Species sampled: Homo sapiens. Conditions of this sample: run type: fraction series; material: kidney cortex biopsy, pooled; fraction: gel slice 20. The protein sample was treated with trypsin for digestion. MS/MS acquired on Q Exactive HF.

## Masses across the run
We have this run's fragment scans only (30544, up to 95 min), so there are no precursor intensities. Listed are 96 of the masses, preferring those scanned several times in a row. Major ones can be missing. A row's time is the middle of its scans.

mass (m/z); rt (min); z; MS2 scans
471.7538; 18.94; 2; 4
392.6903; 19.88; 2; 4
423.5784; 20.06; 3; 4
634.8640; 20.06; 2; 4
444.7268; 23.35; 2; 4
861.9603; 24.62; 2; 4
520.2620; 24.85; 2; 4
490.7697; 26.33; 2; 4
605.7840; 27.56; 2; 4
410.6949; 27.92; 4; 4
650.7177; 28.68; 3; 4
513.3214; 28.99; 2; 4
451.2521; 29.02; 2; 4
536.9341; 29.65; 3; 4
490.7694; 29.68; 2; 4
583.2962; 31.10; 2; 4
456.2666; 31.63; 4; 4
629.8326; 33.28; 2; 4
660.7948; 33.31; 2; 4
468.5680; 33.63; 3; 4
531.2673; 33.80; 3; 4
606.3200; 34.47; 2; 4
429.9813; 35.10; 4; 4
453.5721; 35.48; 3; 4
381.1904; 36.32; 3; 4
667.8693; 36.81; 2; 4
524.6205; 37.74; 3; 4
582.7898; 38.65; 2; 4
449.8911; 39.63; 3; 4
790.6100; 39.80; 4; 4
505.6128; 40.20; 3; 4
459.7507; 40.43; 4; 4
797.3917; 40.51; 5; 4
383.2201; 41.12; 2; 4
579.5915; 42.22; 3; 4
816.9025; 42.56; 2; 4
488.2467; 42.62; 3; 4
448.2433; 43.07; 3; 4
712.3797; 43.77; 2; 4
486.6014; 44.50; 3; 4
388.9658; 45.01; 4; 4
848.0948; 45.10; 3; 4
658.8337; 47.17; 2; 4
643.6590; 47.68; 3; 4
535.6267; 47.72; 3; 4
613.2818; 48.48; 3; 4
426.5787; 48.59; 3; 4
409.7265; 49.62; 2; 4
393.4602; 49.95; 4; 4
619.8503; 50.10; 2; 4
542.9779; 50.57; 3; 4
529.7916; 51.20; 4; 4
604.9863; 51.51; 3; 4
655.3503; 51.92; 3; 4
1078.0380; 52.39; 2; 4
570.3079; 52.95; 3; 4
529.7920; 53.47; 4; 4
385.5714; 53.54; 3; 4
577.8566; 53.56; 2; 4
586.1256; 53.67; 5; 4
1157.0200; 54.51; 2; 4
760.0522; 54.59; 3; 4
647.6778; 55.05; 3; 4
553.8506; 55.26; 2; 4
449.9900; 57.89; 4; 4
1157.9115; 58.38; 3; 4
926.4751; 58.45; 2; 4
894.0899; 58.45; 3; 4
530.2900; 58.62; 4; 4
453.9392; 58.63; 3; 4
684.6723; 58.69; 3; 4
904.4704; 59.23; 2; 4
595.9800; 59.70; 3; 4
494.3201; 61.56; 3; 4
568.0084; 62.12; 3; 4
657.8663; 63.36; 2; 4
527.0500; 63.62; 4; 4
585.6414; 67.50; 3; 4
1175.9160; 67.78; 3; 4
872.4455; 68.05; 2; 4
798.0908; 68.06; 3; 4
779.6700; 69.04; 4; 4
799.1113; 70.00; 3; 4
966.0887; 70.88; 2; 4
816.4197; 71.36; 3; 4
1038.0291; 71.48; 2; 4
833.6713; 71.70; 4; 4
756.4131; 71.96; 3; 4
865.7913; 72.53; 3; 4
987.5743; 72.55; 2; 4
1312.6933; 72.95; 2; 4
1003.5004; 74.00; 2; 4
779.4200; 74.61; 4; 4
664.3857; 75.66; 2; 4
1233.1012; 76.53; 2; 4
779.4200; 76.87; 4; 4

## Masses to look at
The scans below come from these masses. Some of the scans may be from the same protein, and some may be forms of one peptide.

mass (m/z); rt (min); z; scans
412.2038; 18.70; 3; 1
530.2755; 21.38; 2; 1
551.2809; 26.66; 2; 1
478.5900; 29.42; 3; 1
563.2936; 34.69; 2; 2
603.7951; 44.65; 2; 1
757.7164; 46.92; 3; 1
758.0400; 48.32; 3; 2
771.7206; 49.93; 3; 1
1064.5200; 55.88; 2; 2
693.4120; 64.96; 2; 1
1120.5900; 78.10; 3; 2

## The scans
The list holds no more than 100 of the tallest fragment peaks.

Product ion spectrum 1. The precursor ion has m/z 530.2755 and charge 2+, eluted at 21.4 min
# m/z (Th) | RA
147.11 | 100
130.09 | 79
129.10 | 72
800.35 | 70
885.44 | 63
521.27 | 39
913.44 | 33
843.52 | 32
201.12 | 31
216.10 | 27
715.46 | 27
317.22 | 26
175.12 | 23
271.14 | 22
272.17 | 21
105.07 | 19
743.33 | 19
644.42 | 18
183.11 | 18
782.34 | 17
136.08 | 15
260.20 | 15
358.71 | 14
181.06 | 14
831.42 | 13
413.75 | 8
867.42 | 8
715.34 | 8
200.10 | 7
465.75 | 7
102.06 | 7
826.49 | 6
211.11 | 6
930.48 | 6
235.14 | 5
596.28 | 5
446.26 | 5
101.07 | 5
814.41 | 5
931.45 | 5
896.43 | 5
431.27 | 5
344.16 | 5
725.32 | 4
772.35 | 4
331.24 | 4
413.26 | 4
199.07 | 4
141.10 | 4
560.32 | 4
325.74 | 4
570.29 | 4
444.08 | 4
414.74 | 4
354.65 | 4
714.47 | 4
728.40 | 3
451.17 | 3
Proposed sequence: EVDRNEGLK
Conf.: confident
Competing matches: none
From: Ras-related protein Rab-18 (RAB18, Q9NP72)
Assigned peaks: 147.11 (y(1)), 130.09 (y(1)-17), 129.10 (y(1)-18), 800.35 (b(7)), 885.44 (a(8)), 521.27 (p-18^2+), 913.44 (b(8)), 201.12 (a(2)), 317.22 (y(3)), 743.33 (b(6)), 782.34 (b(7)-18), 260.20 (y(2)), 358.71 (y(6)^2+), 831.42 (y(7)), 465.75 (y(8)^2+), 102.06 (a(1)), 211.11 (b(2)-18), 596.28 (b(5)-18), 446.26 (y(4)), 814.41 (y(7)-17), 725.32 (b(6)-18)

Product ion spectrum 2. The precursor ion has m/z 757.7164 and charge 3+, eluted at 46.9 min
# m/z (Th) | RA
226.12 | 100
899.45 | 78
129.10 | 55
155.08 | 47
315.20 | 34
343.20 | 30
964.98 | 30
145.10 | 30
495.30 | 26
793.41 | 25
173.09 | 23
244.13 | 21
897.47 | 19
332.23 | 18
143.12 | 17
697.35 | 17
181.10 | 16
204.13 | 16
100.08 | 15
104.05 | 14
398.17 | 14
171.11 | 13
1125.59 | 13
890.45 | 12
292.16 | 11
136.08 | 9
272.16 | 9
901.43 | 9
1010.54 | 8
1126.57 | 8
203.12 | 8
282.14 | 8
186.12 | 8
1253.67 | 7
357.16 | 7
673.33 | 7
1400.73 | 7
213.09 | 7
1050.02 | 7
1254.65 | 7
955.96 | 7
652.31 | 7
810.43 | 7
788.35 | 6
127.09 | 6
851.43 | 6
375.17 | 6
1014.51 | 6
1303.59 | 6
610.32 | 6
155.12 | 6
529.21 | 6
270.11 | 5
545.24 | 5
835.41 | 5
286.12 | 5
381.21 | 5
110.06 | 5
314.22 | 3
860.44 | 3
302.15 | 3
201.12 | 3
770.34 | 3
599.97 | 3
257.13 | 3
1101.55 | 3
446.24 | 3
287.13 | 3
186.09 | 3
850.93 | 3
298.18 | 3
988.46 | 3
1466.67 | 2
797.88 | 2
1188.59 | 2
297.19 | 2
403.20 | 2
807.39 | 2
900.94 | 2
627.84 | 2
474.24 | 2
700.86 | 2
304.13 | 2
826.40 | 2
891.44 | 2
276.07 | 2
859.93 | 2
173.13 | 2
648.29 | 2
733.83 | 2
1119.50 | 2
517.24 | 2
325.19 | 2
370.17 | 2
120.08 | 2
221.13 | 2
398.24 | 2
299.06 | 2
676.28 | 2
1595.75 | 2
Proposed sequence: ATAVMPDGQFKDISLSDYKGK
Conf.: confident
Competing matches: none
From: Peroxiredoxin-1 (PRDX1, Q06830)
Assigned peaks: 226.12 (b(3)-18), 899.45 (y(16)^2+), 129.10 (y(1)-18), 155.08 (b(2)-18), 315.20 (y(3)-17), 343.20 (b(4)), 964.98 (y(17)^2+), 145.10 (a(2)), 495.30 (y(4)), 793.41 (y(14)^2+), 173.09 (b(2)), 244.13 (b(3)), 897.47 (y(8)), 332.23 (y(3)), 143.12 (int. AV-28), 697.35 (y(6)), 204.13 (y(2)), 104.05 (imm M), 398.17 (int. PDGQ), 171.11 (int. AV), 1125.59 (y(10)), 890.45 (y(16)-18^2+), 292.16 (int. YK), 136.08 (imm Y), 272.16 (int. TAV), 1010.54 (y(9)), 186.12 (y(2)-18), 1253.67 (y(11)), 673.33 (int. PDGQFK), 1400.73 (y(12)), 213.09 (int. PD), 1050.02 (y(19)^2+), 955.96 (y(17)-18^2+), 810.43 (y(7)), 1014.51 (y(18)^2+), 610.32 (y(5)), 270.11 (int. PDG), 545.24 (int. PDGQF), 314.22 (y(3)-18), 302.15 (int. AVM), 201.12 (int. IS), 446.24 (a(5)), 186.09 (int. GQ), 850.93 (y(15)^2+), 474.24 (b(5)), 173.13 (int. IS-28), 325.19 (b(4)-18), 120.08 (imm F)

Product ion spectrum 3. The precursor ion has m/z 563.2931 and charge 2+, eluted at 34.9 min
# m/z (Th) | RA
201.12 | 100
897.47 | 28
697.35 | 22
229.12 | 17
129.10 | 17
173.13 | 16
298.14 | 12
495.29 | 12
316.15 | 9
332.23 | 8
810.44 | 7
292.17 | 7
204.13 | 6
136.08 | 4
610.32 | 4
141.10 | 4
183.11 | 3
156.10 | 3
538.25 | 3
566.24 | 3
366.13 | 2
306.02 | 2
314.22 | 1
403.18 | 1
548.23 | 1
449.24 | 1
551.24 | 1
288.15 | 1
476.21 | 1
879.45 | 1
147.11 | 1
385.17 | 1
Compared with scan 2, this peptide measures about 1145.56 Da lighter. Recurring here: that scan's y(2), y(3), y(4), y(5), y(6), y(7) and y(8).
Proposed sequence: DISLSDYKGK
Conf.: confident
Competing matches: none
From: Peroxiredoxin-1 (PRDX1, Q06830)
Assigned peaks: 201.12 (a(2)), 897.47 (y(8)), 697.35 (y(6)), 229.12 (b(2)), 129.10 (y(1)-18), 298.14 (b(3)-18), 495.29 (y(4)), 316.15 (b(3)), 332.23 (y(3)), 810.44 (y(7)), 292.17 (int. YK), 204.13 (y(2)), 136.08 (imm Y), 610.32 (y(5)), 366.13 (int. SDY), 314.22 (y(3)-18), 403.18 (int. SLSD), 449.24 (y(8)^2+), 288.15 (a(3)), 147.11 (y(1))

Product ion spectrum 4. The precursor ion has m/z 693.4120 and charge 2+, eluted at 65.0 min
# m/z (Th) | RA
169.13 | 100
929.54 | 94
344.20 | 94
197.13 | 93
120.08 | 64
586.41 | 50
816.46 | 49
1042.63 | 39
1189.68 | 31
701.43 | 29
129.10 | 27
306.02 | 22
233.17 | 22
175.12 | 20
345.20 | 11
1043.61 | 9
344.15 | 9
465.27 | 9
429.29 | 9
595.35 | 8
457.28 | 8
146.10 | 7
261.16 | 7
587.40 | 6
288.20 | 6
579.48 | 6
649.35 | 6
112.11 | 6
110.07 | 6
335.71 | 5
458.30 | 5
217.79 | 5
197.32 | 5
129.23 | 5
Proposed sequence: [+26.0157]-GLFIIDDKGILR
Conf.: probable
Competing matches: none
From: Peroxiredoxin-1 (PRDX1, Q06830) (or a close relative)
Assigned peaks: 169.13 (a(2)), 929.54 (y(8)), 344.20 (b(3)), 197.13 (b(2)), 120.08 (imm F), 586.41 (y(5)), 816.46 (y(7)), 1042.63 (y(9)), 1189.68 (y(10)), 701.43 (y(6)), 233.17 (int. LF-28), 175.12 (y(1)), 465.27 (y(8)^2+), 429.29 (a(4)), 595.35 (y(10)^2+), 457.28 (b(4)), 261.16 (int. LF), 288.20 (y(2)), 458.30 (y(4))

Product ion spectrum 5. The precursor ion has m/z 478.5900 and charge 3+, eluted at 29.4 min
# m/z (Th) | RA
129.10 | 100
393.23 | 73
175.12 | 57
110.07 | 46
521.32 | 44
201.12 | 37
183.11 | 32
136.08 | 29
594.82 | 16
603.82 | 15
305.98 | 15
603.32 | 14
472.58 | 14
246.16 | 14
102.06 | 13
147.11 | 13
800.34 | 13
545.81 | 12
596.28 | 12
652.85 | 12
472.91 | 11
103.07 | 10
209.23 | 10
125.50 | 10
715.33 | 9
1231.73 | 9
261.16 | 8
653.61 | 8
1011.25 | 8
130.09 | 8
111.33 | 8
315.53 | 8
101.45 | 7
Compared with scan 1, the neutral mass is about 374.21 Da heavier. Recurring here: scan 1's b(7). Shifted by that mass, divided by the ion's charge: that scan's y(1) to 521.32 (y(4) here), y(6)^2+ to 545.81 (y(9)^2+ here), y(8)^2+ to 652.85 (y(11)^2+ here).
Proposed sequence: EVDRNEGLKFAR
Conf.: confident
Competing matches: none
From: Ras-related protein Rab-18 (RAB18, Q9NP72)
Assigned peaks: 393.23 (y(3)), 175.12 (y(1)), 521.32 (y(4)), 201.12 (a(2)), 594.82 (b(10)^2+), 603.82 (y(10)^2+ isotope), 603.32 (y(10)^2+), 472.58 (p-18^3+), 246.16 (y(2)), 102.06 (a(1)), 800.34 (b(7)), 545.81 (y(9)^2+), 596.28 (b(5)-18), 652.85 (y(11)^2+), 472.91 (p-17^3+), 261.16 (y(4)^2+)

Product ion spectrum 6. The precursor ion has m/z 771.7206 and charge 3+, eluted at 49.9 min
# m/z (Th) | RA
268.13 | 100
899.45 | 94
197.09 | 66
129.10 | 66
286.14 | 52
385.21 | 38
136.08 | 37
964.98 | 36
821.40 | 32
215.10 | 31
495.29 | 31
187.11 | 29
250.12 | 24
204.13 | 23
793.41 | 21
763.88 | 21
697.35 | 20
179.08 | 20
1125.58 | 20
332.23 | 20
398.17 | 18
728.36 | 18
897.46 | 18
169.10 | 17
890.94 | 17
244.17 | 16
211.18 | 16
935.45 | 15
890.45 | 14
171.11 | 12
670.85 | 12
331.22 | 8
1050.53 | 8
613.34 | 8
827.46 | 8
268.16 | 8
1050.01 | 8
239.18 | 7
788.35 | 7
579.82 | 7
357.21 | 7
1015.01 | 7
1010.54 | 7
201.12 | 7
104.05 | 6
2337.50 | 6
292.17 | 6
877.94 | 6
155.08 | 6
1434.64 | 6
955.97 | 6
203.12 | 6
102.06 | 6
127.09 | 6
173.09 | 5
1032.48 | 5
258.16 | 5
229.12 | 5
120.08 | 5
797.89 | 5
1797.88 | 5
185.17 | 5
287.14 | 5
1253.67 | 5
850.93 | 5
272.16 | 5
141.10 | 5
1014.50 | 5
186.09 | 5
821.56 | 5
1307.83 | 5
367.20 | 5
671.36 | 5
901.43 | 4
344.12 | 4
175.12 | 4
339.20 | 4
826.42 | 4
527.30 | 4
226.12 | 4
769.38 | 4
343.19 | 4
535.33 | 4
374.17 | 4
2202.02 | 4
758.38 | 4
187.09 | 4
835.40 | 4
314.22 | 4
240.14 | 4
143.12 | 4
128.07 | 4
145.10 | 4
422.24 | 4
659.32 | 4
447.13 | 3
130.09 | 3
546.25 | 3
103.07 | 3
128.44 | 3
Against scan 2, this peptide measures about 42.01 Da heavier. Shared peaks include that scan's y(10), y(11), y(14)^2+, y(15)^2+, y(16)^2+, y(17)^2+, y(18)^2+ and y(19)^2+. Shifted by that mass: that scan's b(2) to 215.10, b(3) to 286.14, b(4) to 385.21.
Proposed sequence: [+42.0106]-ATAVMPDGQFKDISLSDYKGK
Conf.: probable
Competing matches: none
From: Peroxiredoxin-1 (PRDX1, Q06830)
Assigned peaks: 268.13 (b(3)-18), 899.45 (y(16)^2+), 197.09 (b(2)-18), 129.10 (y(1)-18), 286.14 (b(3)), 385.21 (b(4)), 136.08 (imm Y), 964.98 (y(17)^2+), 215.10 (b(2)), 495.29 (y(4)), 187.11 (a(2)), 204.13 (y(2)), 793.41 (y(14)^2+), 697.35 (y(6)), 1125.58 (y(10)), 332.23 (y(3)), 398.17 (int. PDGQ), 897.46 (y(8)), 890.94 (y(16)-17^2+), 890.45 (y(16)-18^2+), 171.11 (int. AV), 1050.01 (y(19)^2+), 357.21 (a(4)), 1015.01 (y(18)^2+ isotope), 1010.54 (y(9)), 201.12 (int. IS), 104.05 (imm M), 292.17 (int. YK), 155.08 (int. TA-18), 955.97 (y(17)-18^2+), 173.09 (int. TA), 229.12 (int. DI), 120.08 (imm F), 1797.88 (y(16)), 1253.67 (y(11)), 850.93 (y(15)^2+), 272.16 (int. TAV), 1014.50 (y(18)^2+), 186.09 (int. GQ), 367.20 (b(4)-18), 901.43 (b(17)-17^2+), 344.12 (int. MPD), 314.22 (y(3)-18), 143.12 (int. AV-28), 145.10 (int. TA-28), 130.09 (y(1)-17)

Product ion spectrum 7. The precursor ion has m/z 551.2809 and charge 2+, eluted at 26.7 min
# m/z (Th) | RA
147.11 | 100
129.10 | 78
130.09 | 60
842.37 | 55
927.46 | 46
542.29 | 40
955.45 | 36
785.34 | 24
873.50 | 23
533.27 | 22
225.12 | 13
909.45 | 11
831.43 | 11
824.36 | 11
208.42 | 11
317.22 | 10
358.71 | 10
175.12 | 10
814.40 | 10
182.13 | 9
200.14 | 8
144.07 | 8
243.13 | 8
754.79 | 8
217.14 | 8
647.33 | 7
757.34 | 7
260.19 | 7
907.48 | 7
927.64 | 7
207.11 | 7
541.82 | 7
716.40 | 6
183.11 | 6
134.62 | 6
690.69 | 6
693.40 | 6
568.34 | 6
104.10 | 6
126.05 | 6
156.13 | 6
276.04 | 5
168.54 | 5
Against scan 1, this peptide measures about 42.01 Da heavier. Recurring here: that scan's y(1), y(2), y(3), y(6)^2+ and y(7). Moved by the same mass: that scan's b(6) to 785.34, b(7) to 842.37, b(8) to 955.45.
Proposed sequence: [+42.0106]-EVDRNEGLK
Conf.: likely
Competing matches: none
From: Ras-related protein Rab-18 (RAB18, Q9NP72), if the peptide is right
Assigned peaks: 147.11 (y(1)), 129.10 (y(1)-18), 130.09 (y(1)-17), 842.37 (b(7)), 542.29 (y(5)-18), 955.45 (b(8)), 785.34 (b(6)), 831.43 (y(7)), 824.36 (b(7)-18), 317.22 (y(3)), 358.71 (y(6)^2+), 814.40 (y(7)-17), 144.07 (a(1)), 243.13 (a(2)), 757.34 (a(6)), 260.19 (y(2)), 716.40 (y(6))

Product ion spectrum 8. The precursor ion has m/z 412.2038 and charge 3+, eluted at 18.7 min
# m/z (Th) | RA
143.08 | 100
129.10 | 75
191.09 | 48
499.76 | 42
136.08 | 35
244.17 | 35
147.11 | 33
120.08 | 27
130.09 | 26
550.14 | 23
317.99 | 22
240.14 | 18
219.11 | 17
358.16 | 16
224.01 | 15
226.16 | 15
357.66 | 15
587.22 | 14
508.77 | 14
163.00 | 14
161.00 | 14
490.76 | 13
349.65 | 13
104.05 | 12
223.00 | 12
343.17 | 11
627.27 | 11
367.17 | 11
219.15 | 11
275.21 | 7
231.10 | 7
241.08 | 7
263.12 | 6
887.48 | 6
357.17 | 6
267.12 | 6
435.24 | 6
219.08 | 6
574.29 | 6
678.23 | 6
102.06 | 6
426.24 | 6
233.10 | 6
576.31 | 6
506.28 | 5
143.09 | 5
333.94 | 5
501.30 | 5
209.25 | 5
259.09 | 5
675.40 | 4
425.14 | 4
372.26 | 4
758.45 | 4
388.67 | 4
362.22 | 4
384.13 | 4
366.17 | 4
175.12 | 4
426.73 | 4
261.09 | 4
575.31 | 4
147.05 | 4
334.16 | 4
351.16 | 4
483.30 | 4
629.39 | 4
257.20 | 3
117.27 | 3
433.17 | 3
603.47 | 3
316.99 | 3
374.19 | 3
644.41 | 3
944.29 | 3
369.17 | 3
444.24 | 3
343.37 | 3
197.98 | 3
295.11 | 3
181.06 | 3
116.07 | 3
Proposed sequence: SMEEEKEKPK
Conf.: confident
Competing matches: none
From: Androgen-induced gene 1 protein (AIG1, Q9NVV5)
Assigned peaks: 129.10 (y(1)-18), 191.09 (a(2)), 499.76 (y(8)-18^2+), 244.17 (y(2)), 147.11 (y(1)), 130.09 (y(1)-17), 226.16 (y(2)-18), 508.77 (y(8)^2+), 104.05 (imm M), 887.48 (y(7)), 435.24 (y(7)-18^2+), 219.08 (b(2)), 574.29 (y(9)^2+), 102.06 (imm E), 501.30 (y(4)), 372.26 (y(3)), 758.45 (y(6)), 629.39 (y(5)), 444.24 (y(7)^2+)

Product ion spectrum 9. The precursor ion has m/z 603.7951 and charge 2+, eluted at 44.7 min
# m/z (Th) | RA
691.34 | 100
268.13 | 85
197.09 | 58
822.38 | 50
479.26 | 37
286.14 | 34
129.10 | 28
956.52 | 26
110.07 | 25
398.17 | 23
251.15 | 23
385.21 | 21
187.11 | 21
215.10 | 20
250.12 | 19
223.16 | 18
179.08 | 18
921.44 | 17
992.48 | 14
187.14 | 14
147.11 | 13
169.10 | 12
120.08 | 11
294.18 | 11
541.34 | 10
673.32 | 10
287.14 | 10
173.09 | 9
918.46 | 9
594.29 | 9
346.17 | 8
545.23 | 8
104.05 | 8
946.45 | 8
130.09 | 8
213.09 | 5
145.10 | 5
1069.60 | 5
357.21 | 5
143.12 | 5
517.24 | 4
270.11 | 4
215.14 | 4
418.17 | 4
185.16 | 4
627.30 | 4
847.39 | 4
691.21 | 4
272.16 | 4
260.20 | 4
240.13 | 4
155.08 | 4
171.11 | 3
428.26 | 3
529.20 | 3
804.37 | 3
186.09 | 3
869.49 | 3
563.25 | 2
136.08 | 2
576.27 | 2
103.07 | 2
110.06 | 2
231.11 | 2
Compared with scan 6, the neutral mass is about 1106.56 Da lighter. Recurring here: scan 6's b(2), b(3) and b(4). Shifted by that mass, divided by the ion's charge: that scan's y(16)^2+ to 346.17 (y(6)^2+ here).
Proposed sequence: [+42.0106]-ATAVMPDGQFK
Conf.: probable
Competing matches: none
From: Peroxiredoxin-1 (PRDX1, Q06830)
Assigned peaks: 691.34 (y(6)), 268.13 (b(3)-18), 197.09 (b(2)-18), 822.38 (y(7)), 479.26 (y(4)), 286.14 (b(3)), 129.10 (y(1)-18), 398.17 (int. PDGQ), 385.21 (b(4)), 187.11 (a(2)), 215.10 (b(2)), 921.44 (y(8)), 992.48 (y(9)), 147.11 (y(1)), 120.08 (imm F), 294.18 (y(2)), 673.32 (y(6)-18), 173.09 (int. TA), 594.29 (y(5)), 346.17 (y(6)^2+), 545.23 (int. PDGQF), 104.05 (imm M), 130.09 (y(1)-17), 213.09 (int. PD), 145.10 (int. TA-28), 357.21 (a(4)), 143.12 (int. AV-28), 270.11 (int. PDG), 272.16 (int. TAV), 155.08 (int. TA-18), 171.11 (int. AV), 804.37 (y(7)-18), 186.09 (int. GQ), 231.11 (int. VM)

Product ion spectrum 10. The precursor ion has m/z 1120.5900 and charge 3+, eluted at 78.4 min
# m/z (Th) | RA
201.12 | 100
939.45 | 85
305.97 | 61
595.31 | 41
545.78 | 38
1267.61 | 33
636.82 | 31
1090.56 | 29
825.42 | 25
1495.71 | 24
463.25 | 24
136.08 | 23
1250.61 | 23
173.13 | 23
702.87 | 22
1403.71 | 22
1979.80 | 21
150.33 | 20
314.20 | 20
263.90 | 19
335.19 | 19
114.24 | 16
Proposed sequence: SLIPSYIRDSTVAVVVYDITNLNSFQQTSK selected as M+1
Conf.: possible
Competing matches: none
From: Ras-related protein Rab-6B (RAB6B, Q9NRW1), if the peptide is right
Assigned peaks: 201.12 (b(2)), 939.45 (y(8)), 1267.61 (y(11)), 825.42 (y(7)), 463.25 (y(4)), 136.08 (imm Y), 1250.61 (y(11)-17), 173.13 (a(2)), 314.20 (b(3)), 335.19 (y(3))

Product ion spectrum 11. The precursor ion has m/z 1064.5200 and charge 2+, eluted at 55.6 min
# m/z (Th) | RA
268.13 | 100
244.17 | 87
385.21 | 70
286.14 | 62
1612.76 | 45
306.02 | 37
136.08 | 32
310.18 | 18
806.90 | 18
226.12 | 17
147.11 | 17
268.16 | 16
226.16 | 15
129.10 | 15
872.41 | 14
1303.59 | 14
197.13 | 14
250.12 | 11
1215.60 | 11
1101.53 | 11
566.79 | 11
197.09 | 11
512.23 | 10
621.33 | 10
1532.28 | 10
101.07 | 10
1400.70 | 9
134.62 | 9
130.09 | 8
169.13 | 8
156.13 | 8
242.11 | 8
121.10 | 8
Against scan 6, this peptide measures about 185.11 Da lighter. The peaks in common include scan 6's b(3) and b(4). Moved by the same mass, divided by the ion's charge: that scan's y(3) to 147.11 (y(1) here), y(4) to 310.18 (y(2) here), y(6) to 512.23 (y(4) here), y(16) to 1612.76 (y(14) here), y(16)^2+ to 806.90 (y(14)^2+ here).
Proposed sequence: [+42.0106]-ATAVMPDGQFKDISLSDYK
Conf.: probable
Competing matches: none
From: Peroxiredoxin-1 (PRDX1, Q06830)
Assigned peaks: 268.13 (b(3)-18), 385.21 (b(4)), 286.14 (b(3)), 1612.76 (y(14)), 136.08 (imm Y), 310.18 (y(2)), 806.90 (y(14)^2+), 147.11 (y(1)), 129.10 (y(1)-18), 872.41 (y(15)^2+), 1303.59 (b(12)), 1215.60 (y(10)), 197.09 (b(2)-18), 512.23 (y(4)), 101.07 (imm Q), 1400.70 (y(12)), 130.09 (y(1)-17)

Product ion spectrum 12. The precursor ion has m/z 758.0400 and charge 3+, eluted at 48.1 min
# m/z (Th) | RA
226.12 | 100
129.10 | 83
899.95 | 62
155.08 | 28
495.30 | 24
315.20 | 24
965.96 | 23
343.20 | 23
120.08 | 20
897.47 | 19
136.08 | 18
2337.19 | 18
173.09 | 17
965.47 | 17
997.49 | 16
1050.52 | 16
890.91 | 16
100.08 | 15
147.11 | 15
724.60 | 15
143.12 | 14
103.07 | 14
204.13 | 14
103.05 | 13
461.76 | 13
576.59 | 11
Compared with scan 2, this peptide measures about 0.97 Da heavier. Recurring here: scan 2's b(2), b(4), y(2) and y(8). Shifted by that mass, divided by the ion's charge: that scan's y(16)^2+ to 899.95, y(17)^2+ to 965.47, y(19)^2+ to 1050.52.
Proposed sequence: ATAVMPDGQ[+0.9840]FKDISLSDYKGK
Conf.: likely
Competing matches: none
From: Peroxiredoxin-1 (PRDX1, Q06830), if the peptide is right
Assigned peaks: 226.12 (b(3)-18), 129.10 (y(1)-18), 899.95 (y(16)^2+), 155.08 (b(2)-18), 315.20 (y(3)-17), 965.96 (y(17)^2+ isotope), 343.20 (b(4)), 120.08 (imm F), 897.47 (y(8)), 136.08 (imm Y), 173.09 (b(2)), 965.47 (y(17)^2+), 1050.52 (y(19)^2+), 147.11 (y(1)), 204.13 (y(2))

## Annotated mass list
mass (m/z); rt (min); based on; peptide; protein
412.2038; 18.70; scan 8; SMEEEKEKPK; AIG1
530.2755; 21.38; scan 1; EVDRNEGLK; RAB18
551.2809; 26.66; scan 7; [+42.0106]-EVDRNEGLK (uncertain); RAB18, if the peptide is right
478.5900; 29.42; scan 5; EVDRNEGLKFAR; RAB18
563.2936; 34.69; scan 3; DISLSDYKGK; PRDX1
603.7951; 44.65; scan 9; [+42.0106]-ATAVMPDGQFK; PRDX1
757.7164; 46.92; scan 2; ATAVMPDGQFKDISLSDYKGK; PRDX1
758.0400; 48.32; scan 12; ATAVMPDGQ[+0.9840]FKDISLSDYKGK (uncertain); PRDX1, if the peptide is right
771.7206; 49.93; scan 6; [+42.0106]-ATAVMPDGQFKDISLSDYKGK; PRDX1
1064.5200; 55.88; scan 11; [+42.0106]-ATAVMPDGQFKDISLSDYK; PRDX1
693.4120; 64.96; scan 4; [+26.0157]-GLFIIDDKGILR; PRDX1 (or a close relative)
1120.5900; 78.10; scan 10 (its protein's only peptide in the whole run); SLIPSYIRDSTVAVVVYDITNLNSFQQTSK selected as M+1 (uncertain); RAB6B, if the peptide is right (rests on one peptide)

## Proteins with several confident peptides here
- Scans 1 and 5: 2 peptides of Ras-related protein Rab-18 (RAB18, Q9NP72). These scans cover residues 130-141 of its 206 residues. Scan 7 may belong here too.
- Scans 2, 3, 4, 6, 9 and 11: 5 peptides of Peroxiredoxin-1 (PRDX1, Q06830). These scans cover residues 17-37 and 129-140 of its 199 residues. 1 of the peptides could also come from a close relative. Scan 12 may belong here too.